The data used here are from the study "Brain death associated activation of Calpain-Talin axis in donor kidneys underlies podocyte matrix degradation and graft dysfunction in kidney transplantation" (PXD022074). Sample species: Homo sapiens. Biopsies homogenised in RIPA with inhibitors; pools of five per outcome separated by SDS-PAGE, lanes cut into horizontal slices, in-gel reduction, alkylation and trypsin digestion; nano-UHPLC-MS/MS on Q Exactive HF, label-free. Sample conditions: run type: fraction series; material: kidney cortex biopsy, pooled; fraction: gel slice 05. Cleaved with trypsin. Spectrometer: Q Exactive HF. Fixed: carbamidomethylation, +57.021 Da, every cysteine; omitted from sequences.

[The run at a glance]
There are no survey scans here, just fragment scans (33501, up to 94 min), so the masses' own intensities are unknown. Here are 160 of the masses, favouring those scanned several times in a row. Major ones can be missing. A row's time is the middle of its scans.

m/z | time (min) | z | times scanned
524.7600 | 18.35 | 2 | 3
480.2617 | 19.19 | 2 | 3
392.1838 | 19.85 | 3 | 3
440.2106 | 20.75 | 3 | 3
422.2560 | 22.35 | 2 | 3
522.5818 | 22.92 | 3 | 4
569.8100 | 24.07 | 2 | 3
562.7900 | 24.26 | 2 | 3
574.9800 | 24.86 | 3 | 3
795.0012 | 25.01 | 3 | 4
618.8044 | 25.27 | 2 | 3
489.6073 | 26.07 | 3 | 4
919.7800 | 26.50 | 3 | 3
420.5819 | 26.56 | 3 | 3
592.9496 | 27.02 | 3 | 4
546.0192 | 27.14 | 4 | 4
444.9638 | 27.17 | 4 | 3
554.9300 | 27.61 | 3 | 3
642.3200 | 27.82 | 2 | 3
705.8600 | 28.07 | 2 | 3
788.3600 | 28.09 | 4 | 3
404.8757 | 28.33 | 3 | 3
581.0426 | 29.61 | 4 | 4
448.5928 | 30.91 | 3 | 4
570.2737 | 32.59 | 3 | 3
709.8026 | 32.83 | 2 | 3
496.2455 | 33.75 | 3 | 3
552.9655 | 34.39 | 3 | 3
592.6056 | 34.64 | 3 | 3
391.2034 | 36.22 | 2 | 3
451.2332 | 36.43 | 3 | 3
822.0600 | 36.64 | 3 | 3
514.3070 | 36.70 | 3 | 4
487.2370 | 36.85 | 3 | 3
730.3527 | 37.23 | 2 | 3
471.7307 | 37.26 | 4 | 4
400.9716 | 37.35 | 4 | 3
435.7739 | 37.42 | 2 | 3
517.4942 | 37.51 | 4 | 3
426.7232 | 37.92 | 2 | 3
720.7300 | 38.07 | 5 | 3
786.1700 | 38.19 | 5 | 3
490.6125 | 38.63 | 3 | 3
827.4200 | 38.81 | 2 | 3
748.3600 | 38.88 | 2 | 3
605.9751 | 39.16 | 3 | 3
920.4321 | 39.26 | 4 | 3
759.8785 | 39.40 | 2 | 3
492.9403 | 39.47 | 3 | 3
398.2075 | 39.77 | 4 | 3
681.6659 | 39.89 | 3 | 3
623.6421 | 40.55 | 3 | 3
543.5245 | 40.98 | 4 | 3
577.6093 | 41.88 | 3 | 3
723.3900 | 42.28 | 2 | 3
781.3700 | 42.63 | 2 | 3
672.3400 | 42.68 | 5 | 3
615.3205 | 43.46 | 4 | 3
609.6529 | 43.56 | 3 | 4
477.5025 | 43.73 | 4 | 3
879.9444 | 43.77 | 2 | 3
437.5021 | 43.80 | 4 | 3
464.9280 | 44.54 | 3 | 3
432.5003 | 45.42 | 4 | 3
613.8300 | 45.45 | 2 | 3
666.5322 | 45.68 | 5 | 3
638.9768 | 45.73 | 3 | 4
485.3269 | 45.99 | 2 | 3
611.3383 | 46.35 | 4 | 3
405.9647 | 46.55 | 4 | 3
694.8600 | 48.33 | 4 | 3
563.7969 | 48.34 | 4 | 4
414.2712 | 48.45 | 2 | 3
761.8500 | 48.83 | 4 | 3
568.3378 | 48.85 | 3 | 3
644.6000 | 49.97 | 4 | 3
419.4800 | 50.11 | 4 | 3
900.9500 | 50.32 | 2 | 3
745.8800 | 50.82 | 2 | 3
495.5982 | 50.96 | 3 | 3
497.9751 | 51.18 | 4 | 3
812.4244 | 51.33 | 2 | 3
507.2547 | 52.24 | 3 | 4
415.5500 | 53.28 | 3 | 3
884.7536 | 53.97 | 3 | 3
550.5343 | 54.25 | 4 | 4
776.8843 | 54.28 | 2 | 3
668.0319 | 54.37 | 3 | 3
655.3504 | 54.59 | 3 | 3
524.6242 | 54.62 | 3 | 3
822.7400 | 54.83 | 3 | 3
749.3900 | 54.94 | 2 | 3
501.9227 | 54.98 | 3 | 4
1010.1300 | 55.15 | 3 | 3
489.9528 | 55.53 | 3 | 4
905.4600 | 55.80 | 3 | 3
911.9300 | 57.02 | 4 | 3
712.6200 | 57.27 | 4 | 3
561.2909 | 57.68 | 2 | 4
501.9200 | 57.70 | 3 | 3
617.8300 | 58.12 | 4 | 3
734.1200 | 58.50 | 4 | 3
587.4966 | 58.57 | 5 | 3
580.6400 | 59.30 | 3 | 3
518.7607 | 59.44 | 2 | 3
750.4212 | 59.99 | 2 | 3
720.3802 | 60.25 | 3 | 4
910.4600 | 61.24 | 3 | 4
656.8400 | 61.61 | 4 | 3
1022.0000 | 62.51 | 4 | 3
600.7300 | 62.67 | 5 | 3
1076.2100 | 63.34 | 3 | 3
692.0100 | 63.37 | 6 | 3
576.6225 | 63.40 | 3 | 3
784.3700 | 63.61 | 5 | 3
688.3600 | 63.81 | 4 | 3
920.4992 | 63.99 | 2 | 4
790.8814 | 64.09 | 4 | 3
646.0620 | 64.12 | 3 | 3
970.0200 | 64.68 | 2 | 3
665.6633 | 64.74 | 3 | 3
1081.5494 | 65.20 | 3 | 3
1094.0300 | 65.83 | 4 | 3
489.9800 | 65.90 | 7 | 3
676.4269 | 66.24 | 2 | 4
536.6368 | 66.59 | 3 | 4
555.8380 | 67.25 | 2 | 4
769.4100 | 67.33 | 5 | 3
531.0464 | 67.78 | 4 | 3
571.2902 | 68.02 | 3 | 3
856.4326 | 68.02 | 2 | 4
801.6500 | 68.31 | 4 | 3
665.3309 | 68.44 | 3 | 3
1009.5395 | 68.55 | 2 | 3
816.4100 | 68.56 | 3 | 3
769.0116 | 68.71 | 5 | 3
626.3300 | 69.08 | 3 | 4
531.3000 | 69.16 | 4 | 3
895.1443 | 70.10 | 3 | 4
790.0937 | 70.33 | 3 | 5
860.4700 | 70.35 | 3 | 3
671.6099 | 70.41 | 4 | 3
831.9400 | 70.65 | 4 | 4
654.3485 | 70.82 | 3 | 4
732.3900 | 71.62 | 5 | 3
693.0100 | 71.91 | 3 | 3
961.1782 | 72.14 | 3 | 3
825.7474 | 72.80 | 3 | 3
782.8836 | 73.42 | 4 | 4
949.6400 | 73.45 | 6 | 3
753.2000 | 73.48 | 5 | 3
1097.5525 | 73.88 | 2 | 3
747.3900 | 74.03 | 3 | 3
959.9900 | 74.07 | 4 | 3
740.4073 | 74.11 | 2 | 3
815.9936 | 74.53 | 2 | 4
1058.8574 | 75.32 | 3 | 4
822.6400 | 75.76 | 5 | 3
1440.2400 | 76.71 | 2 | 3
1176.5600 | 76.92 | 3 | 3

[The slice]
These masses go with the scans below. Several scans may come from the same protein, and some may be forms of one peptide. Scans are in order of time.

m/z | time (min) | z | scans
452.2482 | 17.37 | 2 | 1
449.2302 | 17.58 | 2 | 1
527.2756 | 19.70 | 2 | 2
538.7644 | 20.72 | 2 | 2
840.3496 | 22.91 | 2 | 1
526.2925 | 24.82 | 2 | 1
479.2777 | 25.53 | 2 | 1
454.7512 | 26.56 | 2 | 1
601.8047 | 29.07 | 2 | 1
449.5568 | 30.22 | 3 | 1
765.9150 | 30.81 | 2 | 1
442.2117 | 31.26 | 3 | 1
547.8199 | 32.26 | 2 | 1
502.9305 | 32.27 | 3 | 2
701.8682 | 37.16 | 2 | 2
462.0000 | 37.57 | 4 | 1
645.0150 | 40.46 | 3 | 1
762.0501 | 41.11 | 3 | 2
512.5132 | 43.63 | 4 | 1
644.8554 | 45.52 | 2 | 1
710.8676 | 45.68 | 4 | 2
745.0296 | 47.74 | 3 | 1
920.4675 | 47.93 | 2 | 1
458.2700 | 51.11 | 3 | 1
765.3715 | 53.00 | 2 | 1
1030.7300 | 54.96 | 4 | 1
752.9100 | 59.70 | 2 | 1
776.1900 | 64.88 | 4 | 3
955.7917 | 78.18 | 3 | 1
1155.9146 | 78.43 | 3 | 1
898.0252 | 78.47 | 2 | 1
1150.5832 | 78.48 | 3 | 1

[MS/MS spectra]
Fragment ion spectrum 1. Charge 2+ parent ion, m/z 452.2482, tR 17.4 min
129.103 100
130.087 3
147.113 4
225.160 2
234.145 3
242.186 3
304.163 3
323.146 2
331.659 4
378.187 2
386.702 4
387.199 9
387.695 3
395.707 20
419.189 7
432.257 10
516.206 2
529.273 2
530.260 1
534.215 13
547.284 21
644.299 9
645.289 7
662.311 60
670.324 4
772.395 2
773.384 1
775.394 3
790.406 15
Interpreted peaks: [(129.103, "y1-H2O"), (130.087, "y1-NH3"), (147.113, "y1"), (225.160, "b2-NH3"), (242.186, "b2"), (323.146, "y5-NH3^2+"), (331.659, "y5^2+"), (386.702, "y6-H2O^2+"), (395.707, "y6^2+"), (432.257, "y3"), (516.206, "DDRE internal"), (529.273, "y4-H2O"), (530.260, "y4-NH3"), (547.284, "y4"), (644.299, "y5-H2O"), (645.289, "y5-NH3"), (662.311, "y5"), (772.395, "y6-H2O"), (773.384, "y6-NH3"), (790.406, "y6")]
Match: LKDDREK
Chance of being right: 0.99

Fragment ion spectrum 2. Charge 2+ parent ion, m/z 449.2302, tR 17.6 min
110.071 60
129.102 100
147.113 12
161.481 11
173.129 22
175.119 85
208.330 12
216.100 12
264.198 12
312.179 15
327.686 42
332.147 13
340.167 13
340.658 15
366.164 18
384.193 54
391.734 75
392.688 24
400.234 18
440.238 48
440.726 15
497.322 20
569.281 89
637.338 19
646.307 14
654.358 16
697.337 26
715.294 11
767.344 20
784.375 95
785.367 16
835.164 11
Interpreted peaks: [(110.071, "immonium H"), (173.129, "a2"), (175.119, "y1"), (216.100, "SQ internal"), (312.179, "y2"), (340.167, "y5-H2O^2+"), (340.658, "y5-NH3^2+"), (392.688, "y6^2+"), (440.238, "y3"), (440.726, "prec-NH3^2+"), (569.281, "y4"), (697.337, "y5"), (767.344, "y6-NH3"), (784.375, "y6")]
Match: LSQEQHR
Chance of being right: 0.99

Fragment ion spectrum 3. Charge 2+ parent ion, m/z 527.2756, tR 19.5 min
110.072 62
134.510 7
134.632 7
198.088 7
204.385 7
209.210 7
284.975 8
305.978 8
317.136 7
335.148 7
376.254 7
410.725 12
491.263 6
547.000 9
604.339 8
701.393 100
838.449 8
Interpreted peaks: [(110.072, "immonium H"), (198.088, "b2-H2O"), (335.148, "b3-H2O"), (410.725, "y7-H2O^2+"), (491.263, "y4"), (604.339, "y5"), (701.393, "y6"), (838.449, "y7")]
Match: QSHPLTQSR
Chance of being right: 0.99

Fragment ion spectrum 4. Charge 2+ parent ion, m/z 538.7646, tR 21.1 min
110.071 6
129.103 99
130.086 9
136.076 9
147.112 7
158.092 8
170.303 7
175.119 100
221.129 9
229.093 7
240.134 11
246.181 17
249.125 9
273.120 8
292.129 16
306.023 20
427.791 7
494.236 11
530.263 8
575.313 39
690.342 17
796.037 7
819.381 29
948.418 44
Interpreted peaks: [(158.092, "y1-NH3"), (175.119, "y1"), (240.134, "b2-H2O"), (575.313, "y5"), (690.342, "y6"), (819.381, "y7"), (948.418, "y8")]
Match: KEEDGTLER
Chance of being right: 0.99

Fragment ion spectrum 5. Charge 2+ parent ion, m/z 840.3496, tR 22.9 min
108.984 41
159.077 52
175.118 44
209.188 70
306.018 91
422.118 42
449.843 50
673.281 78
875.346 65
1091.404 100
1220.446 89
Interpreted peaks: [(159.077, "b2"), (175.118, "y1"), (673.281, "y5"), (875.346, "y7"), (1091.404, "y9"), (1220.446, "y10")]
Match: SATSLESESDHNSCR
Chance of being right: 0.90

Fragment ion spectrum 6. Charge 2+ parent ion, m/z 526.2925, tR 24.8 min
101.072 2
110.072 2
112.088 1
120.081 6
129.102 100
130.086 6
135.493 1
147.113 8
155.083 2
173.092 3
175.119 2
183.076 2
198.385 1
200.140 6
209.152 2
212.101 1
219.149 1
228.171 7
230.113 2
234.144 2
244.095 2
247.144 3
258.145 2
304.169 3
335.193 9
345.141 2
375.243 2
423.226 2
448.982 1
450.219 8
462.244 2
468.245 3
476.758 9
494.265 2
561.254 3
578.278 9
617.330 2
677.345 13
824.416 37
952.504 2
Interpreted peaks: [(101.072, "immonium Q"), (120.081, "immonium F"), (129.102, "y1-H2O"), (130.086, "y1-NH3"), (147.113, "y1"), (219.149, "FV-CO internal"), (228.171, "b2"), (234.144, "y2"), (244.095, "QD internal"), (247.144, "FV internal"), (335.193, "y3"), (345.141, "QDT internal"), (375.243, "b3"), (450.219, "y4"), (468.245, "y8-NH3^2+"), (476.758, "y8^2+"), (561.254, "y5-NH3"), (578.278, "y5"), (677.345, "y6"), (824.416, "y7"), (952.504, "y8")]
Match: VKFVQDTSK
Chance of being right: 0.99

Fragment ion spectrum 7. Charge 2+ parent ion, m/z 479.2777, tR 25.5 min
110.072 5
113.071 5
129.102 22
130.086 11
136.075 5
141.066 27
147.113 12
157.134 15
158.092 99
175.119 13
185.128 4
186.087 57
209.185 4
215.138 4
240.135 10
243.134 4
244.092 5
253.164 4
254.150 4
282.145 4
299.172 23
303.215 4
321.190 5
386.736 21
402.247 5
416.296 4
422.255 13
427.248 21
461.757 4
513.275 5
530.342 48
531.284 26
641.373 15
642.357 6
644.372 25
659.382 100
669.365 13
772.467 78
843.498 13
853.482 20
Interpreted peaks: [(129.102, "y1-H2O"), (130.086, "y1-NH3"), (147.113, "y1"), (157.134, "AL-CO internal"), (158.092, "a2"), (185.128, "AL internal"), (186.087, "b2"), (215.138, "LE-CO internal"), (243.134, "LE internal"), (244.092, "EN internal"), (282.145, "b3-NH3"), (299.172, "b3"), (303.215, "y2"), (321.190, "y5-H2O^2+"), (386.736, "y6^2+"), (416.296, "y3"), (422.255, "y7^2+"), (513.275, "ENIR internal"), (530.342, "y4"), (641.373, "y5-H2O"), (642.357, "y5-NH3"), (659.382, "y5"), (772.467, "y6"), (843.498, "y7")]
Match: NALENIRK
Chance of being right: 0.99

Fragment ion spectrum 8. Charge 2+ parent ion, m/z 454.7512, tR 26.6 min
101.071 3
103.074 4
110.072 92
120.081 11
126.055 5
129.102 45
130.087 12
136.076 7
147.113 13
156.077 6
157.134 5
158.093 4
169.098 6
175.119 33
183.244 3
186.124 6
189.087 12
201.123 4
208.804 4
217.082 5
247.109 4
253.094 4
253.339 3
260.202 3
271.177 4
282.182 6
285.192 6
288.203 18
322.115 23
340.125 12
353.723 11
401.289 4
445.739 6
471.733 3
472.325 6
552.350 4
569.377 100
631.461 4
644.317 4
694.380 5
Interpreted peaks: [(110.072, "immonium H"), (158.093, "y1-NH3"), (169.098, "PA internal"), (175.119, "y1"), (253.094, "DH internal"), (271.177, "y2-NH3"), (282.182, "PAI internal"), (285.192, "y5^2+"), (288.203, "y2"), (322.115, "b3-H2O"), (340.125, "b3"), (353.723, "y6^2+"), (401.289, "y3"), (472.325, "y4"), (552.350, "y5-NH3"), (569.377, "y5")]
Match: SDHPAILR
Chance of being right: 0.99

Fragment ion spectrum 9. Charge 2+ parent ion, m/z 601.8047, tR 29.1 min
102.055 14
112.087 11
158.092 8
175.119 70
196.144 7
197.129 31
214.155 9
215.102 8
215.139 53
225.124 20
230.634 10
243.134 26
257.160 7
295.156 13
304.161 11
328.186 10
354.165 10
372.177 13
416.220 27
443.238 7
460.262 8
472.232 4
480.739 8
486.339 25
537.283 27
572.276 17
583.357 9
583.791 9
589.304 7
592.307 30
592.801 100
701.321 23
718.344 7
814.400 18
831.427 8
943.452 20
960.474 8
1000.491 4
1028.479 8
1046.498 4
Interpreted peaks: [(102.055, "a1"), (112.087, "immonium R-NH3"), (158.092, "y1-NH3"), (175.119, "y1"), (215.139, "a2"), (225.124, "b2-H2O"), (243.134, "b2"), (295.156, "y4^2+"), (304.161, "y2"), (354.165, "b3-H2O"), (372.177, "b3"), (416.220, "y6^2+"), (443.238, "y3-NH3"), (460.262, "y3"), (472.232, "y7-NH3^2+"), (480.739, "y7^2+"), (537.283, "y8^2+"), (572.276, "y4-NH3"), (589.304, "y4"), (592.801, "prec-H2O^2+"), (701.321, "y5-NH3"), (718.344, "y5"), (814.400, "y6-NH3"), (831.427, "y6"), (943.452, "y7-NH3"), (960.474, "y7"), (1000.491, "a8"), (1028.479, "b8")]
Match: ELEIEERER
Chance of being right: 0.99

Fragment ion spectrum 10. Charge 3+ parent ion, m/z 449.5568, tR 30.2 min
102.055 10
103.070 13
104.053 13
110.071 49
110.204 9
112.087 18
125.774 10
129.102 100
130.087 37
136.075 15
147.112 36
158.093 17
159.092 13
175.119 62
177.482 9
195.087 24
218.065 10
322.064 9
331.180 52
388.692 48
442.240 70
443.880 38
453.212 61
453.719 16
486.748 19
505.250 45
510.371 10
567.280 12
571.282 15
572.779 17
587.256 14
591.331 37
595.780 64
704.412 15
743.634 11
Interpreted peaks: [(102.055, "immonium E"), (112.087, "immonium R-NH3"), (158.093, "y1-NH3"), (159.092, "immonium W"), (175.119, "y1"), (331.180, "y5^2+"), (388.692, "y6^2+"), (442.240, "b4"), (443.880, "prec-NH3^3+"), (453.212, "y7^2+"), (505.250, "y4"), (571.282, "b5"), (595.780, "y10^2+")]
Match: RGLDEDRGSWR
Chance of being right: 0.99

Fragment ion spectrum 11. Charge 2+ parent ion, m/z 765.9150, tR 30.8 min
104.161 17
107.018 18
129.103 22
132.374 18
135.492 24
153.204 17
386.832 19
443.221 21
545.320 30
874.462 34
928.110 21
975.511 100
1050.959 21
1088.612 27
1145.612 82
Interpreted peaks: [(129.103, "y1-H2O"), (443.221, "b5"), (545.320, "y4"), (874.462, "y7"), (975.511, "y8"), (1088.612, "y9"), (1145.612, "y10")]
Match: VSAQGITLTDNQRK
Chance of being right: 0.90

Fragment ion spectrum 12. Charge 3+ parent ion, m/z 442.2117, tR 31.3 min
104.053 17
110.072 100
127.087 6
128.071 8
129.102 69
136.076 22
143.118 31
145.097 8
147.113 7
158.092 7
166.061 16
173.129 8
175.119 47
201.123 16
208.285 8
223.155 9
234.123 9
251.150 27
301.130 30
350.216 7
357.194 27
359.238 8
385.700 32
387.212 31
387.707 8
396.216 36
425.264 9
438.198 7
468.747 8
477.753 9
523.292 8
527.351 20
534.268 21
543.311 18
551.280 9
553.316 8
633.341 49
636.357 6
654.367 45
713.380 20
Interpreted peaks: [(104.053, "immonium M"), (110.072, "immonium H"), (136.076, "immonium Y"), (158.092, "y1-NH3"), (175.119, "y1"), (223.155, "HL-CO internal"), (251.150, "HL internal"), (301.130, "YH internal"), (387.212, "y6-H2O^2+"), (387.707, "y6-NH3^2+"), (396.216, "y6^2+"), (425.264, "y3"), (468.747, "y7-H2O^2+"), (477.753, "y7^2+"), (534.268, "y8-H2O^2+"), (553.316, "y4"), (636.357, "y5-H2O"), (654.367, "y5")]
Match: (pyro)-QGAMYHTQHLR
Chance of being right: 0.99

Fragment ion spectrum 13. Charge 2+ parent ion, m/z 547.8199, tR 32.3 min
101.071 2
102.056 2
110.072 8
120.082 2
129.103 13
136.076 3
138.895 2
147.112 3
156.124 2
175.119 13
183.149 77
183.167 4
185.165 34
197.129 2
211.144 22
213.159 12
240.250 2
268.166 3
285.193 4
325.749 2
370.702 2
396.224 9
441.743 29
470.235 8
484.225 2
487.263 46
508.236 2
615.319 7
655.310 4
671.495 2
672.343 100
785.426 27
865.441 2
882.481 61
Interpreted peaks: [(101.071, "immonium Q"), (175.119, "y1"), (183.149, "PI-CO internal"), (185.165, "a2"), (197.129, "VP internal"), (211.144, "PI internal"), (213.159, "b2"), (268.166, "PIG internal"), (396.224, "PIGQ internal"), (441.743, "y8^2+"), (470.235, "y4-NH3"), (487.263, "y4"), (615.319, "y5"), (655.310, "y6-NH3"), (672.343, "y6"), (785.426, "y7"), (882.481, "y8")]
Match: IVPIGQPSQR
Chance of being right: 0.99

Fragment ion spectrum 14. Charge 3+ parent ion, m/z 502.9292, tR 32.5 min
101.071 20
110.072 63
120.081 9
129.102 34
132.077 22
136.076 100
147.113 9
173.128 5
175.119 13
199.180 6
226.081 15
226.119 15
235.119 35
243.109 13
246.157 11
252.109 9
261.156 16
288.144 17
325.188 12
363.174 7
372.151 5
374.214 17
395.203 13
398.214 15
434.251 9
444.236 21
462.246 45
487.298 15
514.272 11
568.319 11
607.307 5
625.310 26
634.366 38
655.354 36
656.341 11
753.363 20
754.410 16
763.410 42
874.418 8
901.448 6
Interpreted peaks: [(101.071, "immonium Q"), (110.072, "immonium H"), (129.102, "y1-H2O"), (136.076, "immonium Y"), (147.113, "y1"), (226.119, "PAG internal"), (235.119, "b2"), (252.109, "HN internal"), (261.156, "y2"), (288.144, "b3-H2O"), (325.188, "PAGV internal"), (363.174, "b4"), (395.203, "SGLH internal"), (398.214, "y3"), (434.251, "a5"), (444.236, "b5-H2O"), (462.246, "b5"), (514.272, "y9-H2O^2+"), (568.319, "y5"), (607.307, "b6-H2O"), (625.310, "b6"), (655.354, "y6"), (753.363, "b7"), (754.410, "y7")]
Match: HPAGVYQVSGLHNK
Chance of being right: 0.90

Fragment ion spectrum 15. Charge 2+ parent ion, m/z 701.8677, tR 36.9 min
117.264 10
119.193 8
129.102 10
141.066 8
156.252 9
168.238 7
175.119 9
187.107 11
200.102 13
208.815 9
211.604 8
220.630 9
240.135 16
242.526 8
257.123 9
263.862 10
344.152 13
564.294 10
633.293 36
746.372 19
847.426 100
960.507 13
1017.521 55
Relative to scan 11, the neutral mass is about 128.09 Da lighter. Moved by the same mass: scan 11's y7 to 746.372 (y6 here), y8 to 847.426 (y7 here), y9 to 960.507 (y8 here), y10 to 1017.521 (y9 here).
Interpreted peaks: [(175.119, "y1"), (187.107, "b2"), (200.102, "AQ internal"), (240.135, "b3-H2O"), (257.123, "AQG internal"), (564.294, "y10-H2O^2+"), (633.293, "y5"), (746.372, "y6"), (847.426, "y7"), (960.507, "y8"), (1017.521, "y9")]
Match: VSAQGITLTDNQR
Chance of being right: 0.99

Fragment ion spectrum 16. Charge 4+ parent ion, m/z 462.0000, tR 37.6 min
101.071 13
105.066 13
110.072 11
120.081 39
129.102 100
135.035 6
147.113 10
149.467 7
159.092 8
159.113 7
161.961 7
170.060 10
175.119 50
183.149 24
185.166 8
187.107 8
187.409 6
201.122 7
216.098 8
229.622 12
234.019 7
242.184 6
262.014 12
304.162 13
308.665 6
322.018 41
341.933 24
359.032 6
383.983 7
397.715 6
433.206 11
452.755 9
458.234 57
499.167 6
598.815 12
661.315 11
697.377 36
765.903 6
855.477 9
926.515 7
Interpreted peaks: -
Match: no confident match

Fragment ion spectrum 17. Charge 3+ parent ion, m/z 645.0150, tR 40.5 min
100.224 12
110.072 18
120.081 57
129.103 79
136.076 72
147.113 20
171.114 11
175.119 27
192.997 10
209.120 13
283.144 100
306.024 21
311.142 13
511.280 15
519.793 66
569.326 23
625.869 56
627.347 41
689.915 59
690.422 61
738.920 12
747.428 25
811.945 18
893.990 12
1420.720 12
Interpreted peaks: [(120.081, "immonium F"), (136.076, "immonium Y"), (171.114, "IG internal"), (175.119, "y1"), (283.144, "a2"), (311.142, "b2"), (511.280, "y9-NH3^2+"), (519.793, "y9^2+"), (569.326, "y10^2+"), (625.869, "y11^2+"), (689.915, "y12^2+"), (690.422, "y12^2+ M+1"), (738.920, "y13-NH3^2+"), (747.428, "y13^2+"), (811.945, "y14^2+")]
Match: FYEDKIVPIGQPSQRR
Chance of being right: 0.90

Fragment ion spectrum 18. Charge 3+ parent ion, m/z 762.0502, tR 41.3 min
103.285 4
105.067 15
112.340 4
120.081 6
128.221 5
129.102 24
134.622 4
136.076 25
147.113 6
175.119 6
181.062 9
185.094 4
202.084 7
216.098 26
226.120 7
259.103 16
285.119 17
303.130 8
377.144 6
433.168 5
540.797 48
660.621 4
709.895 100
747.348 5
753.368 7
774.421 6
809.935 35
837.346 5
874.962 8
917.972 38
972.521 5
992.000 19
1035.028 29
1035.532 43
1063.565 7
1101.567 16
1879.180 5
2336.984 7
Interpreted peaks: [(120.081, "immonium F"), (175.119, "y1"), (202.084, "GGS internal"), (216.098, "b2"), (226.120, "PQ internal"), (285.119, "b3-H2O"), (303.130, "b3"), (433.168, "b4-NH3"), (540.797, "y11^2+"), (709.895, "y14^2+"), (774.421, "y15^2+"), (809.935, "y16^2+"), (917.972, "y18^2+"), (1035.028, "y20^2+"), (1035.532, "y20^2+ M+1"), (1063.565, "y11-NH3")]
Match: SQSFSEAEPQLPPAPVRGGSSR
Chance of being right: 0.90

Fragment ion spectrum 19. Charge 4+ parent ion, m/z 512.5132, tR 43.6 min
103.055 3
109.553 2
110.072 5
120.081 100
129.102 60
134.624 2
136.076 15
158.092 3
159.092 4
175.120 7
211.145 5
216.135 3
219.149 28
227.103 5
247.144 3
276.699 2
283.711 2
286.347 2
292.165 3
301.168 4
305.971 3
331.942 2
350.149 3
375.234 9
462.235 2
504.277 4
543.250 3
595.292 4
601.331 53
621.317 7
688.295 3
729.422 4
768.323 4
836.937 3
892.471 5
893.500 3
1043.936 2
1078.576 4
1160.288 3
Interpreted peaks: [(120.081, "immonium F"), (136.076, "immonium Y"), (158.092, "y1-NH3"), (159.092, "immonium W"), (175.120, "y1"), (216.135, "SK internal"), (219.149, "a2"), (227.103, "PE internal"), (247.144, "b2"), (292.165, "y5-H2O^2+"), (301.168, "y5^2+"), (350.149, "YW internal"), (375.234, "y3"), (504.277, "y4"), (601.331, "y5"), (621.317, "y9^2+"), (729.422, "y6"), (892.471, "y7"), (1078.576, "y8")]
Match: FVQDTSKYWYKPEISR
Chance of being right: 0.99

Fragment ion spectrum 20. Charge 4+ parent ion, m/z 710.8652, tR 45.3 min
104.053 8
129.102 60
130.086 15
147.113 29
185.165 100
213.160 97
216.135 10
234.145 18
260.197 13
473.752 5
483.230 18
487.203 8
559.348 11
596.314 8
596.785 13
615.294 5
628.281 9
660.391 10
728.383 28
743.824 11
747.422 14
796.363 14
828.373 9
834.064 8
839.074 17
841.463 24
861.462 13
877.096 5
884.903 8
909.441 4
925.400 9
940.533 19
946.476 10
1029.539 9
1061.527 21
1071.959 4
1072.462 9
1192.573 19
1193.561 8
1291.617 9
Interpreted peaks: [(129.102, "y1-H2O"), (130.086, "y1-NH3"), (147.113, "y1"), (185.165, "a2"), (213.160, "b2"), (216.135, "SK internal"), (260.197, "y2"), (483.230, "PNRD internal"), (559.348, "y5"), (660.391, "y6"), (747.422, "y7"), (839.074, "y24^3+"), (861.462, "y8"), (909.441, "y18-NH3^2+"), (1029.539, "y10")]
Match: LVIPNRDPTDESKDSSGPANSTADLLK
Chance of being right: 0.90
Likely co-fragmented peptide: KLEDEILVMDDQNNKLSK, 3+, precursor 711.37. Ions: y2 234.145, b5 615.294, b6 728.383, b7 841.463, b8 940.533, y9 1061.527

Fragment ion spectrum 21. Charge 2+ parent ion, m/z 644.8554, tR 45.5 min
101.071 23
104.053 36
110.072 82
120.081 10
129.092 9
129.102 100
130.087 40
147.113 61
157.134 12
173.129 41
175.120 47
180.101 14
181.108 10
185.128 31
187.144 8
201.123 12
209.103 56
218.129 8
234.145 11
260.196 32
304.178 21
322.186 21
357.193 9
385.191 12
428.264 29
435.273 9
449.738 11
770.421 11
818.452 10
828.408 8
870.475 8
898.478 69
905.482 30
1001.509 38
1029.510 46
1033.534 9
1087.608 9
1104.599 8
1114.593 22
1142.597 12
Interpreted peaks: [(101.071, "immonium Q"), (104.053, "immonium M"), (129.102, "y1-H2O"), (130.087, "y1-NH3"), (147.113, "y1"), (260.196, "y2"), (449.738, "b8^2+"), (770.421, "b7"), (818.452, "y7"), (870.475, "a8"), (898.478, "b8"), (1029.510, "b9"), (1087.608, "y9"), (1142.597, "b10")]
Match: SNLREVAQMLK
Chance of being right: 0.99

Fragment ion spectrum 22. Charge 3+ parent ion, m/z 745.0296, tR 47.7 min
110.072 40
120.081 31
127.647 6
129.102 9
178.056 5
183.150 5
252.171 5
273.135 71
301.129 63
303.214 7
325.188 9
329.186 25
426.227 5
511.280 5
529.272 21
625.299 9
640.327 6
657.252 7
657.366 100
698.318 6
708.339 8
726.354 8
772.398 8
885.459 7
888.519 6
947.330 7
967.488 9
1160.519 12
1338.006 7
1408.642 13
Interpreted peaks: [(110.072, "immonium H"), (120.081, "immonium F"), (129.102, "y1-H2O"), (273.135, "a2"), (301.129, "b2"), (303.214, "y2"), (325.188, "PLN internal"), (329.186, "y5^2+"), (625.299, "b5"), (657.366, "y5"), (708.339, "b6-H2O"), (726.354, "b6"), (772.398, "y6"), (1160.519, "y9"), (1408.642, "y11")]
Match: HYPLNTVTFCDLDPQERK
Chance of being right: 0.90

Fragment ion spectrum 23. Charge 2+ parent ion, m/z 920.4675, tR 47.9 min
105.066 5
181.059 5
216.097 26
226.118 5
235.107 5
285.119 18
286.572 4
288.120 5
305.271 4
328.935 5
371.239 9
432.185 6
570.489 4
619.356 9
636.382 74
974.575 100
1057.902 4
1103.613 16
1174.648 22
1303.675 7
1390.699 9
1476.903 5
Interpreted peaks: [(216.097, "b2"), (226.118, "PQ internal"), (235.107, "SF internal"), (285.119, "b3-H2O"), (371.239, "y3"), (432.185, "b4-H2O"), (619.356, "y6-NH3"), (636.382, "y6"), (974.575, "y9"), (1103.613, "y10"), (1174.648, "y11"), (1303.675, "y12")]
Match: SQSFSEAEPQLPPAPVR
Chance of being right: 0.90

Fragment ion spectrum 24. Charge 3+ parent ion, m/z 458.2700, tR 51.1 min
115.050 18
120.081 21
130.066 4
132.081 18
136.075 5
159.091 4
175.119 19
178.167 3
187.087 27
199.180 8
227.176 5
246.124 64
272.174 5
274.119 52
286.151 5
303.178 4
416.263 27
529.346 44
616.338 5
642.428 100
Interpreted peaks: [(159.091, "immonium W"), (175.119, "y1"), (303.178, "y2"), (416.263, "y3"), (529.346, "y4")]
Match: WVESITKIIQR
Chance of being right: 0.99

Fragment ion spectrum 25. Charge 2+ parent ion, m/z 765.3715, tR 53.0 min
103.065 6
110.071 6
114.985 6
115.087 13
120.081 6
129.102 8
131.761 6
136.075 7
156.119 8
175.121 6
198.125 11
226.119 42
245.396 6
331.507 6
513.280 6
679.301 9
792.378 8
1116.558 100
Interpreted peaks: [(175.121, "y1"), (198.125, "PQ-CO internal"), (226.119, "PQ internal"), (679.301, "y5"), (792.378, "y6"), (1116.558, "y9")]
Match: GMPQPNIIWSACR
Chance of being right: 0.90

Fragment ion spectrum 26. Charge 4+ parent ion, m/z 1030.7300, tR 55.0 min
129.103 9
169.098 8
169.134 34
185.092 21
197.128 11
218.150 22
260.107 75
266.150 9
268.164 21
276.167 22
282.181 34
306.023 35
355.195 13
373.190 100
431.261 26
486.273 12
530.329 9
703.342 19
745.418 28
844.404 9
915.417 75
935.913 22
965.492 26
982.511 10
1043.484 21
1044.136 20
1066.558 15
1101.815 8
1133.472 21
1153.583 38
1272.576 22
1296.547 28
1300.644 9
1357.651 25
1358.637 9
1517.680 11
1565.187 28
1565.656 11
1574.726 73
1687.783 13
Interpreted peaks: [(169.098, "b2-H2O"), (268.164, "PVA internal"), (276.167, "y2"), (355.195, "SPVA internal"), (703.342, "y6"), (915.417, "y8"), (935.913, "y16^2+"), (1043.484, "y29^3+"), (1133.472, "y10"), (1296.547, "y11")]
Match: VSSPVASGMSSPSGGSTVSFSHTLPDFSKYSMPDNSPETR picked at isotope +2
Chance of being right: 0.60

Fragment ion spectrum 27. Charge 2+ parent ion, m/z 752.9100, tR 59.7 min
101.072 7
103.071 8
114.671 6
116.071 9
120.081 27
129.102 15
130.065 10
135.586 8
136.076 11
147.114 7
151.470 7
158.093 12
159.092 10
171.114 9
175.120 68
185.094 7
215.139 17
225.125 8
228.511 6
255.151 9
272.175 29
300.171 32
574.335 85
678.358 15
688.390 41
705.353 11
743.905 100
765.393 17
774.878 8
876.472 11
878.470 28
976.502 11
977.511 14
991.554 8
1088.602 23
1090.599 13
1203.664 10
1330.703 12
Interpreted peaks: [(120.081, "immonium F"), (158.093, "y1-NH3"), (171.114, "GL internal"), (175.120, "y1"), (215.139, "a2"), (225.125, "b2-H2O"), (574.335, "y10^2+"), (678.358, "y6"), (688.390, "y12^2+"), (743.905, "prec-H2O^2+"), (765.393, "y7"), (878.470, "y8"), (991.554, "y9"), (1330.703, "b12")]
Match: ELDRLLSGFGLER
Chance of being right: 0.99

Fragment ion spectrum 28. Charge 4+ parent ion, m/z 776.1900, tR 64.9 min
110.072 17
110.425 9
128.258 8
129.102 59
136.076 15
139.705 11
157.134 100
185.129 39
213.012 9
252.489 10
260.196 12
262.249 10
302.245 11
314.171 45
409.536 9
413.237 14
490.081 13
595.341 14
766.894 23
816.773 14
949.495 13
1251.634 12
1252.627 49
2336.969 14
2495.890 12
Interpreted peaks: -
Match: unknown

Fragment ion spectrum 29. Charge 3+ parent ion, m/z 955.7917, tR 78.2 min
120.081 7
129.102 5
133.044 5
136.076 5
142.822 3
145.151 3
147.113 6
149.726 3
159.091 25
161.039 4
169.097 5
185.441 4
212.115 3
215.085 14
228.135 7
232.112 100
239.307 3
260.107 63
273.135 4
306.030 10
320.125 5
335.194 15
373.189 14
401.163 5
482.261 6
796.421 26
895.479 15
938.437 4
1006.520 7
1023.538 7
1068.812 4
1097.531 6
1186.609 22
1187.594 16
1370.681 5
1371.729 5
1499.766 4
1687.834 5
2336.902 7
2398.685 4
Interpreted peaks: [(120.081, "immonium F"), (129.102, "y1-H2O"), (133.044, "a1"), (136.076, "immonium Y"), (147.113, "y1"), (159.091, "immonium W"), (228.135, "LN internal"), (232.112, "a2"), (260.107, "b2"), (320.125, "FGD internal"), (335.194, "y3"), (373.189, "b3"), (482.261, "y4"), (796.421, "y7"), (895.479, "y8"), (1006.520, "y9-NH3"), (1023.538, "y9"), (1186.609, "y10"), (1499.766, "y13"), (1687.834, "y15")]
Match: CVLNWFGDWSTEALYQVGKEFTSK
Chance of being right: 0.90

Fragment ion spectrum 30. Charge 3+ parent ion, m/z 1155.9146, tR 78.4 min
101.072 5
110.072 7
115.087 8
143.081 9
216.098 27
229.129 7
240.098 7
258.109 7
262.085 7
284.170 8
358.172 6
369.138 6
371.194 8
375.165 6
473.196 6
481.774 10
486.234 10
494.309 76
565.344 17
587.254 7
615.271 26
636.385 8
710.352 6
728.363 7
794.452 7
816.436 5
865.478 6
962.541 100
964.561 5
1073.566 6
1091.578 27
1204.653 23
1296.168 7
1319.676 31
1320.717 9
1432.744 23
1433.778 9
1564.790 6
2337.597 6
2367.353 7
Interpreted peaks: [(101.072, "immonium Q"), (110.072, "immonium H"), (115.087, "a2"), (143.081, "b2"), (216.098, "SQ internal"), (240.098, "QE-H2O internal"), (258.109, "QE internal"), (284.170, "y2"), (358.172, "b4"), (371.194, "QEI internal"), (473.196, "SQQE internal"), (481.774, "y10^2+"), (486.234, "b5"), (494.309, "y4"), (565.344, "y5"), (615.271, "b6"), (636.385, "y6"), (710.352, "b7-H2O"), (728.363, "b7"), (794.452, "y8"), (865.478, "y9"), (962.541, "y10"), (1073.566, "y11-H2O"), (1091.578, "y11"), (1204.653, "y12"), (1296.168, "y24-H2O^2+"), (1319.676, "y13")]
Match: AASQQEIEQSIETLNMLM(ox)LDLEPASAAAPLHK
Chance of being right: 0.45
Close rivals: AASQQEIEQSIETLNM(ox)LMLDLEPASAAAPLHK - 0.45
The fragments leave the site open.

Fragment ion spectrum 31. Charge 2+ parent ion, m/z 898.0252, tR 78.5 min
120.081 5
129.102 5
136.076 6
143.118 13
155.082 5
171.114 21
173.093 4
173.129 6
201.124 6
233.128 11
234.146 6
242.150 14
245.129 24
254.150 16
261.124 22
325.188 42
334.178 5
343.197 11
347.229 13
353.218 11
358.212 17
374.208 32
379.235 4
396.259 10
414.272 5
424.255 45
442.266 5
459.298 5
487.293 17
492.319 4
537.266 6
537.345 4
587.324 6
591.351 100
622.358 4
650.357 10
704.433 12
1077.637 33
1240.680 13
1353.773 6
Interpreted peaks: [(120.081, "immonium F"), (129.102, "y1-H2O"), (136.076, "immonium Y"), (143.118, "a2"), (155.082, "AT-H2O internal"), (171.114, "b2"), (173.093, "AT internal"), (173.129, "TV-CO internal"), (201.124, "TV internal"), (233.128, "YP-CO internal"), (234.146, "y2"), (242.150, "b3"), (245.129, "PF internal"), (261.124, "YP internal"), (325.188, "b4-H2O"), (343.197, "b4"), (347.229, "y3"), (358.212, "LPF internal"), (374.208, "IYP internal"), (414.272, "a5"), (424.255, "b5-H2O"), (442.266, "b5"), (487.293, "PYLL internal"), (537.345, "b6-H2O"), (591.351, "y5"), (704.433, "y6"), (1077.637, "y9"), (1353.773, "y11")]
Match: GLATVIYPYLLPFISK
Chance of being right: 0.99

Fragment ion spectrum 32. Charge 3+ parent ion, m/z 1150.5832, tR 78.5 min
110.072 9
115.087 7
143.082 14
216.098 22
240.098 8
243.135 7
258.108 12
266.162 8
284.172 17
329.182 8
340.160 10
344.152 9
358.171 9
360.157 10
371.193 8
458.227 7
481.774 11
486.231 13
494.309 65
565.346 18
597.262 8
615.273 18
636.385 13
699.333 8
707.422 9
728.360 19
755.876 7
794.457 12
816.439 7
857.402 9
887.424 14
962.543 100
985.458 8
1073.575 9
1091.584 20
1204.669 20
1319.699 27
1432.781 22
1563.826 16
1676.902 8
Interpreted peaks: [(110.072, "immonium H"), (115.087, "a2"), (143.082, "b2"), (216.098, "SQ internal"), (240.098, "QE-H2O internal"), (243.135, "EI internal"), (258.108, "QE internal"), (266.162, "y2-H2O"), (284.172, "y2"), (329.182, "QSI internal"), (340.160, "b4-H2O"), (358.171, "b4"), (360.157, "MLD internal"), (371.193, "QEI internal"), (458.227, "IEQS internal"), (481.774, "y10^2+"), (486.231, "b5"), (494.309, "y4"), (565.346, "y5"), (597.262, "b6-H2O"), (615.273, "b6"), (636.385, "y6"), (707.422, "y7"), (728.360, "b7"), (794.457, "y8"), (857.402, "b8"), (962.543, "y10"), (985.458, "b9"), (1073.575, "y11-H2O"), (1091.584, "y11"), (1204.669, "y12"), (1319.699, "y13"), (1432.781, "y14"), (1563.826, "y15"), (1676.902, "y16")]
Match: AASQQEIEQSIETLNMLMLDLEPASAAAPLHK
Chance of being right: 0.99

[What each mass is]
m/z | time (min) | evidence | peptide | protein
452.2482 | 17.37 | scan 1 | LKDDREK | DYNC1H1
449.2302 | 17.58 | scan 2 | LSQEQHR | TRAPPC8
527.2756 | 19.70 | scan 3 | QSHPLTQSR | TNS1
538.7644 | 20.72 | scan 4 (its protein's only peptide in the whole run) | KEEDGTLER | SLC6A13 (rests on one peptide)
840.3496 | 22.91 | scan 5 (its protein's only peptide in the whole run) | SATSLESESDHNSCR | ARHGEF28 (rests on one peptide)
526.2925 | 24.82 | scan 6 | VKFVQDTSK | TNS1 (or a close relative)
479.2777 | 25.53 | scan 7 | NALENIRK | CRYL1
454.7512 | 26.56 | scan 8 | SDHPAILR | PDGFRB
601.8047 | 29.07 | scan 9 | ELEIEERER | EIF3A
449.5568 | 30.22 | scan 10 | RGLDEDRGSWR | EIF3A
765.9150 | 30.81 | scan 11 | VSAQGITLTDNQRK | TNS1 (or a close relative)
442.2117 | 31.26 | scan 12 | (pyro)-QGAMYHTQHLR | TNS1
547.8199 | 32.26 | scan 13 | IVPIGQPSQR | TNS1
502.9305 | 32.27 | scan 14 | HPAGVYQVSGLHNK | TNS1
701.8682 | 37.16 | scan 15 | VSAQGITLTDNQR | TNS1 (or a close relative)
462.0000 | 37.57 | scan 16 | unknown | -
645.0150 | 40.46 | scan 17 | FYEDKIVPIGQPSQRR | TNS1
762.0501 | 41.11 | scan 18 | SQSFSEAEPQLPPAPVRGGSSR | TNS1
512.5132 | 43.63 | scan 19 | FVQDTSKYWYKPEISR | TNS1
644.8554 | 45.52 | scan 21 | SNLREVAQMLK | TNS1
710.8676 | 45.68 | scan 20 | LVIPNRDPTDESKDSSGPANSTADLLK | TNS1
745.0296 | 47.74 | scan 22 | HYPLNTVTFCDLDPQERK | TNS1
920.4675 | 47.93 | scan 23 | SQSFSEAEPQLPPAPVR | TNS1
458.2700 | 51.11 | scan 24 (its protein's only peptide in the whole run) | WVESITKIIQR | SOS1 (rests on one peptide)
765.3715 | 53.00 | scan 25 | GMPQPNIIWSACR | PDGFRB
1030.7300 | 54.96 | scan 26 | VSSPVASGMSSPSGGSTVSFSHTLPDFSKYSMPDNSPETR picked at isotope +2 (uncertain) | TNS1, if the peptide is right
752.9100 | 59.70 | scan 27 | ELDRLLSGFGLER | TNS1
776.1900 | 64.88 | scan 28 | unknown | -
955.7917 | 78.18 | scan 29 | CVLNWFGDWSTEALYQVGKEFTSK | DYNC1H1
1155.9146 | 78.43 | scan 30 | AASQQEIEQSIETLNMLM(ox)LDLEPASAAAPLHK (site uncertain) | TNS1
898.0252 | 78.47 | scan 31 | GLATVIYPYLLPFISK | LTN1
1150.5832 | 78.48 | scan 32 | AASQQEIEQSIETLNMLMLDLEPASAAAPLHK | TNS1

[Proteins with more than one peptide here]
- Scans 1 and 29: 2 peptides of Cytoplasmic dynein 1 heavy chain 1 (DYNC1H1, Q14204). These scans cover residues 1290-1296 and 3089-3112 of its 4646 residues.
- Scans 3, 6, 11, 12, 13, 14, 15, 17, 18, 19, 20, 21, 22, 23, 27, 30 and 32: 16 peptides of Tensin-1 (TNS1, Q9HBL0). These scans cover residues 163-173, 274-289, 564-576, 579-589, 744-765, 824-855, 880-888, 1353-1366, 1557-1574, 1672-1698, 1745-1758 and 1764-1781 of its 1839 residues. 3 of the peptides could also come from a close relative. Scan 26 may belong here too.
- Scans 8 and 25: 2 peptides of Platelet-derived growth factor receptor beta (PDGFRB, P09619). These scans cover residues 440-452 and 980-987 of its 1106 residues.
- Scans 9 and 10: 2 peptides of Eukaryotic translation initiation factor 3 subunit A (EIF3A, Q14152). These scans cover residues 862-870 and 1020-1030 of its 1382 residues.